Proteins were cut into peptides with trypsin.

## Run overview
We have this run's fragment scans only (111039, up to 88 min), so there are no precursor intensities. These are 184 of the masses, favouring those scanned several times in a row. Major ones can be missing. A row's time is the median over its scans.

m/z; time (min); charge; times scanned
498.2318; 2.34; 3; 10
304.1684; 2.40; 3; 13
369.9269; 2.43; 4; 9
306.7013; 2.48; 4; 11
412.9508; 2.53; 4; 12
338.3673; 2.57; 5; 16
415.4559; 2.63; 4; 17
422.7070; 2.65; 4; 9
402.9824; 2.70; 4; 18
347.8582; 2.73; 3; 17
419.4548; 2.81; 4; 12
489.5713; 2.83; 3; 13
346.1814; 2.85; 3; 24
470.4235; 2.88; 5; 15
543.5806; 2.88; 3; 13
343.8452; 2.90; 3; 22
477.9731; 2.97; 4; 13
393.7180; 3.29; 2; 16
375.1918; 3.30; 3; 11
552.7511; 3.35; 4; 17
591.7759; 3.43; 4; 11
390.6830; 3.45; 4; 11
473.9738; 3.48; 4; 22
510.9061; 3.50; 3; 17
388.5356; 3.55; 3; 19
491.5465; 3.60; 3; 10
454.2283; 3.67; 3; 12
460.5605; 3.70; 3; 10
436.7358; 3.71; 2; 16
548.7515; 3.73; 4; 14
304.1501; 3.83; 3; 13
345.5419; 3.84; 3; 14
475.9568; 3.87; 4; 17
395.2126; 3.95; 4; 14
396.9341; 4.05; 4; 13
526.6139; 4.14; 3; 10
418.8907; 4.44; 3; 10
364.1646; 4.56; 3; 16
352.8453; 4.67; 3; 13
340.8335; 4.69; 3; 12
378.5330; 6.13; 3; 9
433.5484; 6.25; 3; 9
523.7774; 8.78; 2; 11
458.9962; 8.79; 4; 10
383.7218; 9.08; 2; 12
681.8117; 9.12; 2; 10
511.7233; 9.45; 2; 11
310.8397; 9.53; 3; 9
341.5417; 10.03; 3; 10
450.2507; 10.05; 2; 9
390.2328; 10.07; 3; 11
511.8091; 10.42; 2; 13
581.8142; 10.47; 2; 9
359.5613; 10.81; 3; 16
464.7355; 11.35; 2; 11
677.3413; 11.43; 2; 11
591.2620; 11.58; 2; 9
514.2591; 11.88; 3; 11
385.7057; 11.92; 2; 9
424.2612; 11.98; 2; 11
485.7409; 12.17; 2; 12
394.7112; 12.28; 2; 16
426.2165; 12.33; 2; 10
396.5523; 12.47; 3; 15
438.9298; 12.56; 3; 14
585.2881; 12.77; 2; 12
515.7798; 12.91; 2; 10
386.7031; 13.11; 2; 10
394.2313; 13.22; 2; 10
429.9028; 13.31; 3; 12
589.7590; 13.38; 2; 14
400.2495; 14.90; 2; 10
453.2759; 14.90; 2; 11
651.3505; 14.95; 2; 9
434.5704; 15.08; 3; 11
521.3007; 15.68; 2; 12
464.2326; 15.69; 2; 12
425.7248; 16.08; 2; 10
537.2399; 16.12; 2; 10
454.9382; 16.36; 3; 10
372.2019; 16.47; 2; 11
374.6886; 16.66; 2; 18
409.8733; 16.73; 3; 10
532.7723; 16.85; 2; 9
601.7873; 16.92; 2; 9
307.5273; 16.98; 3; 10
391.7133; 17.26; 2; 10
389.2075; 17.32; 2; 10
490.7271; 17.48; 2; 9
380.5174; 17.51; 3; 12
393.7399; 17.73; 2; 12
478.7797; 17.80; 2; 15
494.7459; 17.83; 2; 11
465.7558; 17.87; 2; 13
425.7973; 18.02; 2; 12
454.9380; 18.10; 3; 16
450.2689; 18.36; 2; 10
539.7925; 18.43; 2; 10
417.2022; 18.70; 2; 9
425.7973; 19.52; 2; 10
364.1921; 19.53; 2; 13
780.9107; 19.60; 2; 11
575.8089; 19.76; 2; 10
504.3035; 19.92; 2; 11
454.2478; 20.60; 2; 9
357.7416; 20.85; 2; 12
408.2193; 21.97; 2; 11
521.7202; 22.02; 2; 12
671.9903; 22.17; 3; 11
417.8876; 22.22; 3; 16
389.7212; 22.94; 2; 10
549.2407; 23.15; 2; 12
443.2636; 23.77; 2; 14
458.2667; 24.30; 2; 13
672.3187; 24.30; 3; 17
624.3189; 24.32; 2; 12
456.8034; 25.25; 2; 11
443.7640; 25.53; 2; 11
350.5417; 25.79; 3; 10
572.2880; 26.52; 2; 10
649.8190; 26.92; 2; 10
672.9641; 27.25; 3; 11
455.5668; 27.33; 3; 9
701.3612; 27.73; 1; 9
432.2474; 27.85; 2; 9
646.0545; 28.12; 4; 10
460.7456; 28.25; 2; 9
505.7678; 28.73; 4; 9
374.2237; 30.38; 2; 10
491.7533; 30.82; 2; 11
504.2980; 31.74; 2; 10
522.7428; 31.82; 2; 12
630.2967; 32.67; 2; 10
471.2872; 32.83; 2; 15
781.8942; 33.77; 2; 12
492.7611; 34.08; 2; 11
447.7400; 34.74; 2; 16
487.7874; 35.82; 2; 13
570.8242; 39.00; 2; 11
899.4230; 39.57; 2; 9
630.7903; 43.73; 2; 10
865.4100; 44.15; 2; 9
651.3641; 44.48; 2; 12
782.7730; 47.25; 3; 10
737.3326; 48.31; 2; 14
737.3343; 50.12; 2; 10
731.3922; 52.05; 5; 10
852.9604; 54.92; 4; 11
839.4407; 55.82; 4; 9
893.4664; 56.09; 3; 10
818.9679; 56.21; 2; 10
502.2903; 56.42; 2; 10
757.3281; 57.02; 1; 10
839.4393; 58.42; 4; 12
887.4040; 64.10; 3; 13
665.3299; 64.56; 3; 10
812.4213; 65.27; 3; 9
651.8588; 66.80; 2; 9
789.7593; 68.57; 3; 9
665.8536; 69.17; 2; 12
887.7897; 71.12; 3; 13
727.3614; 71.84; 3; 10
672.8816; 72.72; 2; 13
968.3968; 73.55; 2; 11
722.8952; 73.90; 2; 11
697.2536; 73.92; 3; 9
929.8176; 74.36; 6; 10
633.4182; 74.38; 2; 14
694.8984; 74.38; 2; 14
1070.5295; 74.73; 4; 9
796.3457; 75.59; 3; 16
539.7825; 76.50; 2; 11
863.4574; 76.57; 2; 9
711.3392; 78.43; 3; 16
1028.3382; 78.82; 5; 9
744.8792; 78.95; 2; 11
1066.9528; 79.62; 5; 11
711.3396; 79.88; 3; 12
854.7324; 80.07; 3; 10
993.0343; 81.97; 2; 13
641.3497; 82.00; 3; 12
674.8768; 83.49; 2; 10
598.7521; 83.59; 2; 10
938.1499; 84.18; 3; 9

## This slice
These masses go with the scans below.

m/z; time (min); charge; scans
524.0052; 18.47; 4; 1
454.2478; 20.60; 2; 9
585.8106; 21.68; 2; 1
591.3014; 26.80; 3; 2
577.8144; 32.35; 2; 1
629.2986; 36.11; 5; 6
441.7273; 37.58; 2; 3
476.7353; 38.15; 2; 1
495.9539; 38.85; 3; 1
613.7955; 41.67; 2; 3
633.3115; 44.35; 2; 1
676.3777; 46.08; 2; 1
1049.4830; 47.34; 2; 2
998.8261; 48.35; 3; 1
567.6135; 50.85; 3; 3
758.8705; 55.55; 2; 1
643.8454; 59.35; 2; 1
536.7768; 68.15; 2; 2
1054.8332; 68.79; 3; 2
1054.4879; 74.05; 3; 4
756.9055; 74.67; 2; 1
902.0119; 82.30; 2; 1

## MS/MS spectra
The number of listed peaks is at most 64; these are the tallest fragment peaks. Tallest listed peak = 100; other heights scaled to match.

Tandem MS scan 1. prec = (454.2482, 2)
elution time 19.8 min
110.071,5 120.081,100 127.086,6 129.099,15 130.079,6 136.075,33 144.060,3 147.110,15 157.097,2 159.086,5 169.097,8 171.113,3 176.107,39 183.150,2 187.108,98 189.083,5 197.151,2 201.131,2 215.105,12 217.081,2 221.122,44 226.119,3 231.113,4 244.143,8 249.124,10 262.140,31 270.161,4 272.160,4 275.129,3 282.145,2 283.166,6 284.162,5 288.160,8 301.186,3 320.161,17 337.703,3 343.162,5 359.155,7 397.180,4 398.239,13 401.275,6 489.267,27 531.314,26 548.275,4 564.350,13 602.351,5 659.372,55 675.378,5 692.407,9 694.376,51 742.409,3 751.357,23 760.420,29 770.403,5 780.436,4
Marked peaks: imm(F) = 120.081 | b2-H2O = 231.113 | b2 = 249.124 | y2 = 262.140 | int(TGI) = 272.160 | int(LND) = 343.162 | y3-NH3 = 359.155 | int(GILN) = 398.239 | y4 = 489.267 | y5 = 602.351 | y6 = 659.372 | y7-H2O = 742.409 | y7 = 760.420
Candidate: FTGILNDK
Certainty: 99%

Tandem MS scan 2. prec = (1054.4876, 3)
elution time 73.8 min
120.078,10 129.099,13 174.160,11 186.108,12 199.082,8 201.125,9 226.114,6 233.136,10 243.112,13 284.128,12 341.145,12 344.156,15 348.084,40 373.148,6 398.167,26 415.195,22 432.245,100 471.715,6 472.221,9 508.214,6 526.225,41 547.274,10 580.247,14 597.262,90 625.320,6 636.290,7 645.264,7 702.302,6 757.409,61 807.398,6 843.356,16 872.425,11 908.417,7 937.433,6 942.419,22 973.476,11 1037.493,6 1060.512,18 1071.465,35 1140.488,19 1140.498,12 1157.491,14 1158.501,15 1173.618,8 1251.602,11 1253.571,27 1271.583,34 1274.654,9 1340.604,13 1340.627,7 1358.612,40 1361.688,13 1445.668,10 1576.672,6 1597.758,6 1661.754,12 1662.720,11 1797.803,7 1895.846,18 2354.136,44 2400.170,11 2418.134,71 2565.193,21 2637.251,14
Marked peaks: int(LS) = 201.125 | b3 = 284.128 | b4 = 341.145 | int(TGGQ) = 344.156 | b5 = 398.167 | y4 = 432.245 | int(PQM(+15.99)V) = 472.221 | b6-H2O = 508.214 | b6 = 526.225 | y5 = 547.274 | b7-NH3 = 580.247 | b7 = 597.262 | y7 = 757.409 | y8 = 872.425 | y9 = 973.476 | y10 = 1060.512 | y11 = 1173.618 | y12 = 1274.654 | y13 = 1361.688 | y21-CH4SO = 2354.136 | y21 = 2418.134 | y22 = 2565.193
Candidate: (-17.03)-QATGGQAFPQM(+15.99)VFDHWSTLSTDPLDPSTK
Certainty: 98%

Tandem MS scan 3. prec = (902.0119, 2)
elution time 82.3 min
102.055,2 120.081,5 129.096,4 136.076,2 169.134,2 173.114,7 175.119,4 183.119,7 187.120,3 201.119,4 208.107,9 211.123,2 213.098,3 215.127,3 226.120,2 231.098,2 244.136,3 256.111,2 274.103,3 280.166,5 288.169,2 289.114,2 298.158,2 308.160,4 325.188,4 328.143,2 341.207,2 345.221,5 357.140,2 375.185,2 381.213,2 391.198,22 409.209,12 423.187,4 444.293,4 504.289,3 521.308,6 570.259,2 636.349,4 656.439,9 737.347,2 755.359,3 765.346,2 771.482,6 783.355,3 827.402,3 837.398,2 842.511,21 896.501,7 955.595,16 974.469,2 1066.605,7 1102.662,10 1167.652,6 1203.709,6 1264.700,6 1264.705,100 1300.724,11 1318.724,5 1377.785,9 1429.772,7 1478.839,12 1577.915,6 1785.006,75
Marked peaks: imm(F) = 120.081 | y1 = 175.119 | b2-H2O = 208.107 | b2 = 226.120 | b3-NH3 = 308.160 | b3 = 325.188 | b4-NH3 = 409.209 | b5-H2O = 521.308 | y5 = 636.349 | y7 = 896.501 | y9 = 1066.605 | y10 = 1167.652 | y11 = 1264.705 | y12 = 1377.785 | y13 = 1478.839 | y14 = 1577.915
Candidate: QPVTLPTGLFIFNSIR
Certainty: 99%

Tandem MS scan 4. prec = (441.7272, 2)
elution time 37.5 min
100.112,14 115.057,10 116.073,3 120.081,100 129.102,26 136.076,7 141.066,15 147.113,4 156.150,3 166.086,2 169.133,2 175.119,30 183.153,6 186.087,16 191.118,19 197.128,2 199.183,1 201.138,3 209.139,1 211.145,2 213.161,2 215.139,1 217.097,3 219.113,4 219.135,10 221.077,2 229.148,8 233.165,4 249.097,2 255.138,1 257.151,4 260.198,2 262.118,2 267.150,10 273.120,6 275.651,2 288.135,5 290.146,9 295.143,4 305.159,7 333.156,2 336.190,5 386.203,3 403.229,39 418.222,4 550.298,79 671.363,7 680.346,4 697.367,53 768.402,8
Marked peaks: imm(F) = 120.081 | y1 = 175.119 | b3 = 186.087 | int(AF-CO) = 191.118 | int(AF) = 219.113 | int(FF-CO) = 267.150 | y2-NH3 = 273.120 | y4²⁺ = 275.651 | y2 = 290.146 | int(FF) = 295.143 | a4 = 305.159 | b4 = 333.156 | y3-NH3 = 386.203 | y3 = 403.229 | y4 = 550.298 | y5-NH3 = 680.346 | y5 = 697.367 | y6 = 768.402
Candidate: GGAFFLDR
Certainty: 99%

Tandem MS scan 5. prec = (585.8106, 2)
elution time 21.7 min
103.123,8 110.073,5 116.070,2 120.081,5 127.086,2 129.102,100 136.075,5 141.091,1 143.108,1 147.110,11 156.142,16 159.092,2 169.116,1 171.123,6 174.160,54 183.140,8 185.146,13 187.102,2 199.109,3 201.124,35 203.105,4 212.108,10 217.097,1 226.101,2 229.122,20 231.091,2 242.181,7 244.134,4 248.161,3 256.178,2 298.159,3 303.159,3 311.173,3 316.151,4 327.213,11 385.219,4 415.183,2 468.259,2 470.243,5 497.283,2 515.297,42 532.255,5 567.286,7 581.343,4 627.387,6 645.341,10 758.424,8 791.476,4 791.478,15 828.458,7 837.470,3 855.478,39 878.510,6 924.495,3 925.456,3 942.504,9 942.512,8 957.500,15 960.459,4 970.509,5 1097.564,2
Marked peaks: imm(H) = 110.073 | y1-H2O = 129.102 | a2 = 201.124 | y2 = 248.161 | b3 = 316.151 | y3 = 385.219 | y4-CH4SO = 468.259 | y4 = 532.255 | y5-CH4SO = 581.343 | y5 = 645.341 | y6 = 758.424 | y7-CH4SO = 791.478 | y7-H2O = 837.470 | y7 = 855.478 | y8-CH4SO = 878.510 | y8-H2O = 924.495 | y8 = 942.504
Candidate: DLSPLLM(+15.99)HTK
Certainty: 99%

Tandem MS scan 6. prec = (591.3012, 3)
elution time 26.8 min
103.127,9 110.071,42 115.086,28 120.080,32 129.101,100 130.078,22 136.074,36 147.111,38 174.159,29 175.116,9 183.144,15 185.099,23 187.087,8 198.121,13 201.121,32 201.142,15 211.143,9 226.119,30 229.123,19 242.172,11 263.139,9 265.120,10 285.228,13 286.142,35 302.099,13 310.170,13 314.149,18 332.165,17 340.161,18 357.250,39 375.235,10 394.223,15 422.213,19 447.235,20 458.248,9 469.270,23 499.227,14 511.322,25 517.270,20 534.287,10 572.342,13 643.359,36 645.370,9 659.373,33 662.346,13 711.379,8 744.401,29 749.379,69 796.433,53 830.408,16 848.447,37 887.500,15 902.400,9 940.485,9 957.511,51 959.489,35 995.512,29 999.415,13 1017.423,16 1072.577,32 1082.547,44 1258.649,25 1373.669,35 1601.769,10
Marked peaks: imm(H) = 110.071 | y1-H2O = 129.101 | imm(Y) = 136.074 | y1 = 147.111 | b3 = 286.142 | int(DGE) = 302.099 | y3 = 357.250 | y5 = 572.342 | y6 = 659.373 | y7 = 796.433 | y8 = 959.489 | y9 = 1072.577 | y11 = 1258.649 | y12 = 1373.669 | y14 = 1601.769
Candidate: IGDIDGELYHSSQPLK
Certainty: 99%

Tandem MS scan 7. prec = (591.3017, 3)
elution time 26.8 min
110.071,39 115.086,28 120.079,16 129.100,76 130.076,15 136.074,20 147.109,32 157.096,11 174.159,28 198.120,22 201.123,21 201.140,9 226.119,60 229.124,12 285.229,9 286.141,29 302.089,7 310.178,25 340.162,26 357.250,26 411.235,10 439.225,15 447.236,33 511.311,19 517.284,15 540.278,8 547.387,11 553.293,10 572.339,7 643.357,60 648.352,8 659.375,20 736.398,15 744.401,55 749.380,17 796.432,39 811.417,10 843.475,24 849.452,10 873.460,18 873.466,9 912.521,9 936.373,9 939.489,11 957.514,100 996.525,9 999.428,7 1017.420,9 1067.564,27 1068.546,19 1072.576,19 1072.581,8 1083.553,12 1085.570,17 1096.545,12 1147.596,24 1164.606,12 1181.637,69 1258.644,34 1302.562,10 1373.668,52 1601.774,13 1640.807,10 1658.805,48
Same precursor as scan 6 and at about the same time. The peaks in common include scan 6's y3, y5, y6, y7, y9, y11, y12 and y14.
Marked peaks: imm(H) = 110.071 | imm(Y) = 136.074 | b3 = 286.141 | y3 = 357.250 | y5 = 572.339 | y6 = 659.375 | y7 = 796.432 | y9 = 1072.581 | y11 = 1258.644 | y12 = 1373.668 | y14 = 1601.774 | y15-H2O = 1640.807 | y15 = 1658.805
Candidate: IGDIDGELYHSSQPLK
Certainty: 99%

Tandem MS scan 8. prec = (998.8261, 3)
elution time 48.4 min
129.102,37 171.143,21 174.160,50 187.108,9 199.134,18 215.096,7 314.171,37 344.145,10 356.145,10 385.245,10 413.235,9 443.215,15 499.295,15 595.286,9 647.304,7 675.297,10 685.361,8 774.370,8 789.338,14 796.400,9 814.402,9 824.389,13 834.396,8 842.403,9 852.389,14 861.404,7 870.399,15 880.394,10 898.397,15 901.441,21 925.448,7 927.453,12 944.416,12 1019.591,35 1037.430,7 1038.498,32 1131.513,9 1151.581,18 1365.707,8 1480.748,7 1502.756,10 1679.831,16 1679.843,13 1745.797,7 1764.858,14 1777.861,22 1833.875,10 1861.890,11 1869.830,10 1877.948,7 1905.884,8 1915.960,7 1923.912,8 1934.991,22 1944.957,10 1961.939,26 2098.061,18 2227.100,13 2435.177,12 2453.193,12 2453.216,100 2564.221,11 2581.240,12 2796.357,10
Marked peaks: b3 = 314.171 | int(DVE) = 344.145 | int(EPE) = 356.145 | a4 = 385.245 | b4 = 413.235 | int(VDVE) = 443.215 | y4 = 499.295 | int(PEEYGV) = 675.297 | y6 = 685.361 | y7-H2O = 796.400 | y7 = 814.402 | y8 = 901.441 | y9 = 1038.498 | y10 = 1151.581 | y12 = 1365.707 | y13 = 1480.748 | y15 = 1679.831 | y17 = 1877.948 | y18 = 1934.991 | y19 = 2098.061 | y20 = 2227.100 | y22-H2O = 2435.177 | y22 = 2453.193 | y23-H2O = 2564.221 | y25 = 2796.357
Candidate: VVDVEPEEYGVVAQDTIIHSEGEPINR
Certainty: 99%

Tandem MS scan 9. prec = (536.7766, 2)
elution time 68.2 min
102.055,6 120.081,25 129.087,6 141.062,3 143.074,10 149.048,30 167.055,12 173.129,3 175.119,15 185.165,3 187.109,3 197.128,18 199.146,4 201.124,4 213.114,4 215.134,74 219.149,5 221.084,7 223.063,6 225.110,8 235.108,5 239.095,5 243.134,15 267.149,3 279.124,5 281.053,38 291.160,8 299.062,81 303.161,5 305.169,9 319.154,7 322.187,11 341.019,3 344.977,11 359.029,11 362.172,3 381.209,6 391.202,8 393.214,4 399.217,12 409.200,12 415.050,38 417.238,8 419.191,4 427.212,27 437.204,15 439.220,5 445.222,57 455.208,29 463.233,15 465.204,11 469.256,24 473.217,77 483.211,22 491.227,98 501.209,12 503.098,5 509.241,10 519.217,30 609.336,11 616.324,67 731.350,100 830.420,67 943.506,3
Marked peaks: a1 = 102.055 | imm(F) = 120.081 | y1 = 175.119 | b2 = 243.134 | y2 = 322.187 | int(VDF) = 362.172 | b4-H2O = 439.220 | y3 = 469.256 | int(VDFF) = 509.241 | y4 = 616.324 | y5 = 731.350 | y6 = 830.420 | y7 = 943.506
Candidate: ELVDFFFR
Certainty: 99%

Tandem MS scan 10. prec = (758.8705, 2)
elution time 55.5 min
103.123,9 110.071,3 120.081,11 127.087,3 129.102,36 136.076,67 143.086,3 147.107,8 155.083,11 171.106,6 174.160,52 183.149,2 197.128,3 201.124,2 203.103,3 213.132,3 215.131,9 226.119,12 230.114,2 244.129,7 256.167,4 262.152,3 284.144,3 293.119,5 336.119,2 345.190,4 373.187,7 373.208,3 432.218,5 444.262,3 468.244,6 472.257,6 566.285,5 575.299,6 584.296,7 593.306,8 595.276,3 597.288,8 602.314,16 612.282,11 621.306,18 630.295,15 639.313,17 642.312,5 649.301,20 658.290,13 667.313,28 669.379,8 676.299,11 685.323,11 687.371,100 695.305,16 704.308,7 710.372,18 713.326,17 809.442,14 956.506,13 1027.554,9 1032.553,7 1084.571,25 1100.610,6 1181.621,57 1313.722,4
Marked peaks: imm(F) = 120.081 | y1-H2O = 129.102 | imm(Y) = 136.076 | int(PGA) = 226.119 | b3 = 336.119 | int(PGAF) = 373.187 | y4 = 468.244 | int(PGAFV) = 472.257 | y5 = 597.288 | y6 = 710.372 | y7 = 809.442 | y8 = 956.506 | y9 = 1027.554 | y10 = 1084.571 | y11 = 1181.621
Candidate: N(+0.98)GYPGAFVIESSFK
Certainty: 90%

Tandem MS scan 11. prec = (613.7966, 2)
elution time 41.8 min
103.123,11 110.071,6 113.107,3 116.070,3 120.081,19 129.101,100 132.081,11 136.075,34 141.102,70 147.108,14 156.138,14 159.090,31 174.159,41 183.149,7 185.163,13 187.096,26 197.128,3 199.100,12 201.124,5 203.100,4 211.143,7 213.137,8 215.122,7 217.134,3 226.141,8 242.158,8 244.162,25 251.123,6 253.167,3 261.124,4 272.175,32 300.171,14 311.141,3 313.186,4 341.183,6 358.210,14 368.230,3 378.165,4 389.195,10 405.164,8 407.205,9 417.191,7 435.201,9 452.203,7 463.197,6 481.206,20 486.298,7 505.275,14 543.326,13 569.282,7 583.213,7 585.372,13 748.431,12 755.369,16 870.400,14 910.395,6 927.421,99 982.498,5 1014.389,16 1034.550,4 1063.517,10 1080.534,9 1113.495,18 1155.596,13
Marked peaks: imm(F) = 120.081 | y1-H2O = 129.101 | imm(Y) = 136.075 | imm(W) = 159.090 | y2 = 244.162 | a2 = 272.175 | b2 = 300.171 | y3-NH3 = 341.183 | y3 = 358.210 | y4 = 505.275 | y6 = 755.369 | y7 = 870.400 | y8-NH3 = 910.395 | y8 = 927.421 | y9 = 1113.495
Candidate: LWGDSYFNPK
Certainty: 99%

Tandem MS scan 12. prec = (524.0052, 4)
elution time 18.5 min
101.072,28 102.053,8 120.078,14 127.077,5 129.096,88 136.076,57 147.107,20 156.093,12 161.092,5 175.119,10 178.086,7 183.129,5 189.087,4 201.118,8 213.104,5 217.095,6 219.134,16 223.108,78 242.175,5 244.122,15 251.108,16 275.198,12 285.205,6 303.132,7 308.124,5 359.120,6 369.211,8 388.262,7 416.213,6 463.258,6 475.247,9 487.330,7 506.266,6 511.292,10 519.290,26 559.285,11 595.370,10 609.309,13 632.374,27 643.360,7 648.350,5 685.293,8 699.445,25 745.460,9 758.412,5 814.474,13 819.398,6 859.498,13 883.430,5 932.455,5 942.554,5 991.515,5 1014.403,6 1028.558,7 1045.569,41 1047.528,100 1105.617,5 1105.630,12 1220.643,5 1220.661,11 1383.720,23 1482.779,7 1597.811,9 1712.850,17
Marked peaks: imm(Y) = 136.076 | a2 = 223.108 | b2 = 251.108 | b3 = 308.124 | int(GADD) = 359.120 | y9³⁺ = 369.211 | y6 = 699.445 | y7 = 814.474 | y15-H2O²⁺ = 883.430 | y8 = 942.554 | y9 = 1105.630 | y10 = 1220.661 | y11 = 1383.720 | y12 = 1482.779 | y13 = 1597.811 | y14 = 1712.850
Candidate: SYGADDVYDYKDPDVIKK with an M+2 precursor
Certainty: 99%

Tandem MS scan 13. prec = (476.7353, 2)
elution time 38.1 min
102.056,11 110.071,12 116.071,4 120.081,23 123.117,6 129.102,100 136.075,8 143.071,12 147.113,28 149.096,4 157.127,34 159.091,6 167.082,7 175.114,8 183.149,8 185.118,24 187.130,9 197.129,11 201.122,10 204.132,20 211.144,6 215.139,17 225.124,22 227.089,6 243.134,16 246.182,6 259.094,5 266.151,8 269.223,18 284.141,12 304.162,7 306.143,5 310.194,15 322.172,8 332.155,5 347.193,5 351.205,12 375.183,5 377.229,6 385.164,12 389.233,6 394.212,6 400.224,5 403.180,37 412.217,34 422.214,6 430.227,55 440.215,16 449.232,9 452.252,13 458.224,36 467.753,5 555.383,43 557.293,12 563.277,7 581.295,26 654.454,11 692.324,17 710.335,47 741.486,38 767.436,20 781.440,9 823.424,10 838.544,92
Marked peaks: a1 = 102.056 | imm(F) = 120.081 | y1-H2O = 129.102 | y1 = 147.113 | y2 = 204.132 | a2 = 215.139 | b2-H2O = 225.124 | b2 = 243.134 | int(TFG) = 306.143 | y3 = 351.205 | y7²⁺ = 412.217 | y4 = 452.252 | y5-H2O = 563.277 | y5 = 581.295 | y6-H2O = 692.324 | y6 = 710.335 | y7 = 823.424
Candidate: (+42.01)-SLEETFGK
Certainty: 99%

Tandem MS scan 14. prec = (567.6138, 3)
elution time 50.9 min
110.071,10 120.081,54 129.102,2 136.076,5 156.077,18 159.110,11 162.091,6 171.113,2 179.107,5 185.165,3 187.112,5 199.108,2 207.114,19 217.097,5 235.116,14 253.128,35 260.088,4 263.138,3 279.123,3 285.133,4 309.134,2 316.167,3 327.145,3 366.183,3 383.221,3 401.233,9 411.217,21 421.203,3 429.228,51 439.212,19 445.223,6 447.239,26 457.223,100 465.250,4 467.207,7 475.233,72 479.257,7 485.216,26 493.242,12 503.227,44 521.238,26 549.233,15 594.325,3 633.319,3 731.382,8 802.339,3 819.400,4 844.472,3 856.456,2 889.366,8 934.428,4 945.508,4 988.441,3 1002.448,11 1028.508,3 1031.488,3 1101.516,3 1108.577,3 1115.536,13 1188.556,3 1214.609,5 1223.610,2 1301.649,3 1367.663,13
Marked peaks: imm(H) = 110.071 | imm(F) = 120.081 | imm(Y) = 136.076 | y1 = 156.077 | a2 = 207.114 | b2-H2O = 217.097 | y2 = 253.128 | int(SGD) = 260.088 | b3-H2O = 316.167 | b4 = 421.203 | int(LHDI) = 479.257 | y5 = 594.325 | y6 = 731.382 | y7 = 844.472 | y8 = 945.508 | y9 = 1108.577 | y10 = 1223.610 | y12 = 1367.663
Candidate: FSVSGDYTLHDILPH
Certainty: 99%

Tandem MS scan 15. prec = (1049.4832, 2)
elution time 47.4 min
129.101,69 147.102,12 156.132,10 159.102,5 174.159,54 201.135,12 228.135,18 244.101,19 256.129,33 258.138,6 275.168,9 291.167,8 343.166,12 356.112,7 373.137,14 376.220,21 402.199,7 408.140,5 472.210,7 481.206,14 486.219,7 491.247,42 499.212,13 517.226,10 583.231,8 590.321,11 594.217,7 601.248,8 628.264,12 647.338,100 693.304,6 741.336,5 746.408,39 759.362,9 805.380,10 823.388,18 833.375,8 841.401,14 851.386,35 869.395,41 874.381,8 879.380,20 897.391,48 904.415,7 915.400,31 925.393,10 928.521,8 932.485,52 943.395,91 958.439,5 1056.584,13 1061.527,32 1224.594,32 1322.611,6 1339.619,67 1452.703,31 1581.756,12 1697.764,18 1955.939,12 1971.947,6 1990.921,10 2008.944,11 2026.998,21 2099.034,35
Marked peaks: y1-H2O = 129.101 | int(VQ) = 228.135 | b3-H2O = 256.129 | int(QDE) = 373.137 | y3 = 376.220 | b4 = 402.199 | int(DYE) = 408.140 | int(QDEI) = 486.219 | y4 = 491.247 | b5-H2O = 499.212 | b5 = 517.226 | y5 = 590.321 | int(DYEW) = 594.217 | b6-H2O = 628.264 | y6 = 647.338 | b7-H2O = 741.336 | y7 = 746.408 | b8 = 874.381 | y15-NH3²⁺ = 904.415 | y8 = 932.485 | y9 = 1061.527 | y10 = 1224.594 | y11 = 1339.619 | y12 = 1452.703 | y13 = 1581.756
Candidate: SSVQDEIDYEWVGVDTQK
Certainty: 99%

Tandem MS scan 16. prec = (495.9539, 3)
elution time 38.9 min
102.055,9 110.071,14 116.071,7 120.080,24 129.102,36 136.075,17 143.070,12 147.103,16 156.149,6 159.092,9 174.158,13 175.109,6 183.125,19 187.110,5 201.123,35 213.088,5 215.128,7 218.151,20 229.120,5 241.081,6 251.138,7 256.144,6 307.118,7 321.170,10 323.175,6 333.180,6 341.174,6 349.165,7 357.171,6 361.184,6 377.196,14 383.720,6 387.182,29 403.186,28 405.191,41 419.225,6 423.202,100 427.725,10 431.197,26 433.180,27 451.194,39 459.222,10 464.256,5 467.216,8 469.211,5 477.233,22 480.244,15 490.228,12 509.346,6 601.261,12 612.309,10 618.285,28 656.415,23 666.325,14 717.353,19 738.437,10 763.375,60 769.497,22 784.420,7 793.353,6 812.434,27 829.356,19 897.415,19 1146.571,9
Marked peaks: imm(E) = 102.055 | imm(F) = 120.080 | y3 = 361.184 | y4 = 490.228 | b5 = 509.346 | y5-NH3 = 601.261 | y5 = 618.285 | b6 = 656.415 | y6 = 717.353 | b7 = 769.497 | y7-H2O = 812.434
Candidate: KPIVAFIVQEGER
Certainty: 95%

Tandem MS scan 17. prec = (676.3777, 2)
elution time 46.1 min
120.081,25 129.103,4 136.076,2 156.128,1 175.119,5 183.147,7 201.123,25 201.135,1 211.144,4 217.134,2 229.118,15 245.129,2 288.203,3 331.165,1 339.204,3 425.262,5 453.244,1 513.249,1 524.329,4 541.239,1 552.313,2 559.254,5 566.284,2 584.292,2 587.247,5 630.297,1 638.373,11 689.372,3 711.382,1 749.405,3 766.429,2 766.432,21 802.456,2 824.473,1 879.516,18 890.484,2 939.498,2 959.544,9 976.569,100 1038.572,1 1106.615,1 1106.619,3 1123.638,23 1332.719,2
Marked peaks: imm(F) = 120.081 | y1 = 175.119 | a2 = 201.123 | int(PL) = 211.144 | int(FP-CO) = 217.134 | b2 = 229.118 | int(FP) = 245.129 | y2 = 288.203 | int(PLQ) = 339.204 | y3 = 425.262 | int(PLQN) = 453.244 | y4 = 524.329 | int(PLQNV) = 552.313 | y5 = 638.373 | int(PLQNVH) = 689.372 | y6-NH3 = 749.405 | y6 = 766.432 | y7 = 879.516 | y8-NH3 = 959.544 | y8 = 976.569 | y9-NH3 = 1106.615 | y9 = 1123.638
Candidate: DIFPLQNVHIR
Certainty: 99%

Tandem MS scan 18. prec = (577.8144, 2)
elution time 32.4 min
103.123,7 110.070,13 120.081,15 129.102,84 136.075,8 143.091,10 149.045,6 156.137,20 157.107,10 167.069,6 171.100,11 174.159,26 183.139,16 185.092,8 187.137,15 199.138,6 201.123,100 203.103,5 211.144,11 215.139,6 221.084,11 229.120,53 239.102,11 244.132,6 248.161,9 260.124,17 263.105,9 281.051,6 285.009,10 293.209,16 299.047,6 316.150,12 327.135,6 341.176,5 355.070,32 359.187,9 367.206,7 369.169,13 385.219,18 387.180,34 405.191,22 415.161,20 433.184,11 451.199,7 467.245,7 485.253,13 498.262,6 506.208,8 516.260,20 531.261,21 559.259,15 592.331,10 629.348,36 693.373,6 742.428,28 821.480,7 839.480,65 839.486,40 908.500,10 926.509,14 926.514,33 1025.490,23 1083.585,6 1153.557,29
Against scan 5, this peptide measures about 15.99 Da lighter. Recurring here: scan 5's b3, y2 and y3. Shifted by that mass: that scan's y4 to 516.260, y5 to 629.348, y6 to 742.428, y7 to 839.480, y8 to 926.514.
Marked peaks: imm(H) = 110.070 | y1-H2O = 129.102 | a2 = 201.123 | b2 = 229.120 | y2 = 248.161 | b3 = 316.150 | y3-H2O = 367.206 | y3 = 385.219 | y4 = 516.260 | int(PLLMH) = 592.331 | y5 = 629.348 | int(PLLMHT) = 693.373 | y6 = 742.428 | y7 = 839.480 | y8-H2O = 908.500 | y8 = 926.514
Candidate: DLSPLLMHTK
Certainty: 99%

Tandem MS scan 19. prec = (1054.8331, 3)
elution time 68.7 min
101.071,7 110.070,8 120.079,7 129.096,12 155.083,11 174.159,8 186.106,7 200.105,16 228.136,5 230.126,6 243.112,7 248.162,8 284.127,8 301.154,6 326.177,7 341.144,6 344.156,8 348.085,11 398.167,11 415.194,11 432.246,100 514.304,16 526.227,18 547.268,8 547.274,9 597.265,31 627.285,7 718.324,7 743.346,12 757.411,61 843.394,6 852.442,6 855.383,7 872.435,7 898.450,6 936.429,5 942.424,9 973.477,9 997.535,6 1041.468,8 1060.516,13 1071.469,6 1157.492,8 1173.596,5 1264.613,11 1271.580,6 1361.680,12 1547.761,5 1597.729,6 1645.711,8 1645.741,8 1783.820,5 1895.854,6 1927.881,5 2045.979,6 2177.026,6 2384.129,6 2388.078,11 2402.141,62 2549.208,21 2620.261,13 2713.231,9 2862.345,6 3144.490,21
Against scan 2, this peptide measures about 1.04 Da heavier. Recurring here: scan 2's y4, y5, y7, y8, y9, y10, y11 and y13.
Marked peaks: a1 = 101.071 | imm(H) = 110.070 | imm(F) = 120.079 | b2 = 200.105 | y2 = 248.162 | b3-NH3 = 284.127 | b3 = 301.154 | b4-NH3 = 341.144 | int(TGGQ) = 344.156 | b5-NH3 = 398.167 | b5 = 415.194 | y4 = 432.246 | b6-NH3 = 526.227 | y5 = 547.274 | b7-NH3 = 597.265 | int(PQMVFD) = 718.324 | b8-H2O = 743.346 | y7 = 757.411 | y8 = 872.435 | y9 = 973.477 | y10 = 1060.516 | y11 = 1173.596 | y13 = 1361.680 | y14 = 1547.761 | b15-H2O = 1597.729 | b16-H2O = 1783.820 | y18 = 2045.979 | y19 = 2177.026 | y21-H2O = 2384.129 | b22-H2O = 2388.078 | y21 = 2402.141 | y22 = 2549.208 | y23 = 2620.261 | b25-H2O = 2713.231 | y26 = 2862.345
Candidate: QATGGQAFPQMVFDHWSTLSTDPLDPSTK
Certainty: 99%

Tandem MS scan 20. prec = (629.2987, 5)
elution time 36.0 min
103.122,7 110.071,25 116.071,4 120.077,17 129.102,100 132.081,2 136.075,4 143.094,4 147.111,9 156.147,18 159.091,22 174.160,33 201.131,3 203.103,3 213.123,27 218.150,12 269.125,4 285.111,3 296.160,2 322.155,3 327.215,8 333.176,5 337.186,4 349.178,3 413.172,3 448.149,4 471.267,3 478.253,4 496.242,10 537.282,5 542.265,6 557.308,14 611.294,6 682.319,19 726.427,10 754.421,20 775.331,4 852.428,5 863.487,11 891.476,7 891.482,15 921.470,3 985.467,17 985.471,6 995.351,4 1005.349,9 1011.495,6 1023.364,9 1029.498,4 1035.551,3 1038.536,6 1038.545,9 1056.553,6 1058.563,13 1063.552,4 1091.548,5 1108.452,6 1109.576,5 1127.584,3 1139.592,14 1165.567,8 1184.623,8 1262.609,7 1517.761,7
Marked peaks: imm(H) = 110.071 | y1-H2O = 129.102 | imm(Y) = 136.075 | y1 = 147.111 | imm(W) = 159.091 | y2 = 218.150 | int(PNG) = 269.125 | y3 = 333.176 | b4 = 471.267 | y4 = 496.242 | y5 = 682.319 | a7 = 726.427 | b7 = 754.421 | y7 = 852.428 | a8 = 863.487 | b8 = 891.482 | b9 = 1038.545 | b10 = 1139.592 | b14 = 1517.761
Candidate: SLNRPSVHFTPSHGWM(+15.99)NDPNGLWYDAK
Certainty: 70%
Could also be: SLNRPSVHFTPSHGWMNDP(+15.99)NGLWYDAK [15%]
Localization is not certain.

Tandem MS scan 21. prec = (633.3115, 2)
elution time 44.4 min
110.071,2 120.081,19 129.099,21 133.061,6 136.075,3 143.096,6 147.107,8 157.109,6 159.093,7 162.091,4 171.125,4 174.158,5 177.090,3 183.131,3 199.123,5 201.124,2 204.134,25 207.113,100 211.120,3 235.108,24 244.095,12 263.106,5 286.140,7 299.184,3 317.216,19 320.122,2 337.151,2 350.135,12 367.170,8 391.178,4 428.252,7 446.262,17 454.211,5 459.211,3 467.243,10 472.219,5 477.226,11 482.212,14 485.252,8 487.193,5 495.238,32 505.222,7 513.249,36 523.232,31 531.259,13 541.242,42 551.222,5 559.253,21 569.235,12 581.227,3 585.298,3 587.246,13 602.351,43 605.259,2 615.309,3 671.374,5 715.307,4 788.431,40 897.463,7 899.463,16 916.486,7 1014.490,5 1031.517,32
Marked peaks: imm(F) = 120.081 | imm(W) = 159.093 | y2 = 204.134 | a2 = 207.113 | b2 = 235.108 | int(GVE) = 286.140 | y3 = 317.216 | b3 = 350.135 | y4-H2O = 428.252 | y4 = 446.262 | int(WGVE) = 472.219 | int(DQWG) = 487.193 | y6 = 602.351 | y7 = 788.431 | y8-NH3 = 899.463 | y8 = 916.486 | y9-NH3 = 1014.490 | y9 = 1031.517
Candidate: SFDQWGVELGK
Certainty: 99%

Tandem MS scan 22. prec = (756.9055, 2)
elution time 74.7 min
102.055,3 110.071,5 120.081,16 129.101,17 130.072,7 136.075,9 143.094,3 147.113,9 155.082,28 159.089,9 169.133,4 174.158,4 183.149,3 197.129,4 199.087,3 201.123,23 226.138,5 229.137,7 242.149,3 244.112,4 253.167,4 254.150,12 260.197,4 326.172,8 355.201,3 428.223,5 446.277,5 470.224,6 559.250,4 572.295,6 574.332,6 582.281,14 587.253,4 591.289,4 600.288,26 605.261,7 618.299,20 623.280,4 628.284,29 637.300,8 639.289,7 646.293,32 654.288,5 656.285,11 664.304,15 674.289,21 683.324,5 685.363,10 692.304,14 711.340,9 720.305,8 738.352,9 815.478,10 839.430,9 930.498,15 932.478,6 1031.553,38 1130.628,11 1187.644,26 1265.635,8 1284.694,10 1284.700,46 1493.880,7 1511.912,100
Marked peaks: y1-H2O = 129.101 | y1 = 147.113 | a2 = 201.123 | int(PGV) = 254.150 | y2 = 260.197 | b3 = 326.172 | int(PGVT) = 355.201 | y3 = 446.277 | int(PGVTD) = 470.224 | y4 = 574.332 | y5-NH3 = 685.363 | y6 = 815.478 | y7 = 930.498 | y8 = 1031.553 | y9 = 1130.628 | y10 = 1187.644 | y11 = 1284.694
Candidate: DIPGVTDLQQWLK
Certainty: 99%

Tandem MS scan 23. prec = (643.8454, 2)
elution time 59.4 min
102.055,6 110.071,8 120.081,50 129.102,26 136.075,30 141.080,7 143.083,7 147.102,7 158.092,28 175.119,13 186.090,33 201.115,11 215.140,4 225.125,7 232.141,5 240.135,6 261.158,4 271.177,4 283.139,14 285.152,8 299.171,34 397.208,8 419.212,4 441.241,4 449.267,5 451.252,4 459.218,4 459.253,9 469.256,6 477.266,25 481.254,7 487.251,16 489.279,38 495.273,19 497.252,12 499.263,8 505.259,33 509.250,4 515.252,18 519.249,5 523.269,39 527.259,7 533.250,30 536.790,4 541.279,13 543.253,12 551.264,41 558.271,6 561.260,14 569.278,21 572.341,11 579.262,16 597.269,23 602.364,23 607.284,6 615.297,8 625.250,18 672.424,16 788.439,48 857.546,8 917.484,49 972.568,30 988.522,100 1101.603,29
Marked peaks: imm(E) = 102.055 | a2 = 158.092 | y1 = 175.119 | b2 = 186.090 | y2 = 232.141 | a3 = 271.177 | b3 = 299.171 | y5 = 489.279 | y6 = 602.364 | y7 = 788.439 | y8 = 917.484 | y9 = 988.522 | y10 = 1101.603
Candidate: NALAEWLGTVGR
Certainty: 99%

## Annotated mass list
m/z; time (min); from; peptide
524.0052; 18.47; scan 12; SYGADDVYDYKDPDVIKK with an M+2 precursor
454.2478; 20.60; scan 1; FTGILNDK
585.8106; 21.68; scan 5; DLSPLLM(+15.99)HTK
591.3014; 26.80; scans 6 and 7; IGDIDGELYHSSQPLK
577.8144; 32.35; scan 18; DLSPLLMHTK
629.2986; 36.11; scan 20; SLNRPSVHFTPSHGWM(+15.99)NDPNGLWYDAK (uncertain)
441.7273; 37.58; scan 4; GGAFFLDR
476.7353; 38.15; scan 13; (+42.01)-SLEETFGK
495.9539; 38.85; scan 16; KPIVAFIVQEGER
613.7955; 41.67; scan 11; LWGDSYFNPK
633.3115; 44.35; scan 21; SFDQWGVELGK
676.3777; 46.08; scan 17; DIFPLQNVHIR
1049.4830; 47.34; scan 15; SSVQDEIDYEWVGVDTQK
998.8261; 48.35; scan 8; VVDVEPEEYGVVAQDTIIHSEGEPINR
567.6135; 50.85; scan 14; FSVSGDYTLHDILPH
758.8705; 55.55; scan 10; N(+0.98)GYPGAFVIESSFK
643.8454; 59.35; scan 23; NALAEWLGTVGR
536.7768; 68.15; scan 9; ELVDFFFR
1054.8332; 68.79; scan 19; QATGGQAFPQMVFDHWSTLSTDPLDPSTK
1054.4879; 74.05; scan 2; (-17.03)-QATGGQAFPQM(+15.99)VFDHWSTLSTDPLDPSTK
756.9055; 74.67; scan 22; DIPGVTDLQQWLK
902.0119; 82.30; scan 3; QPVTLPTGLFIFNSIR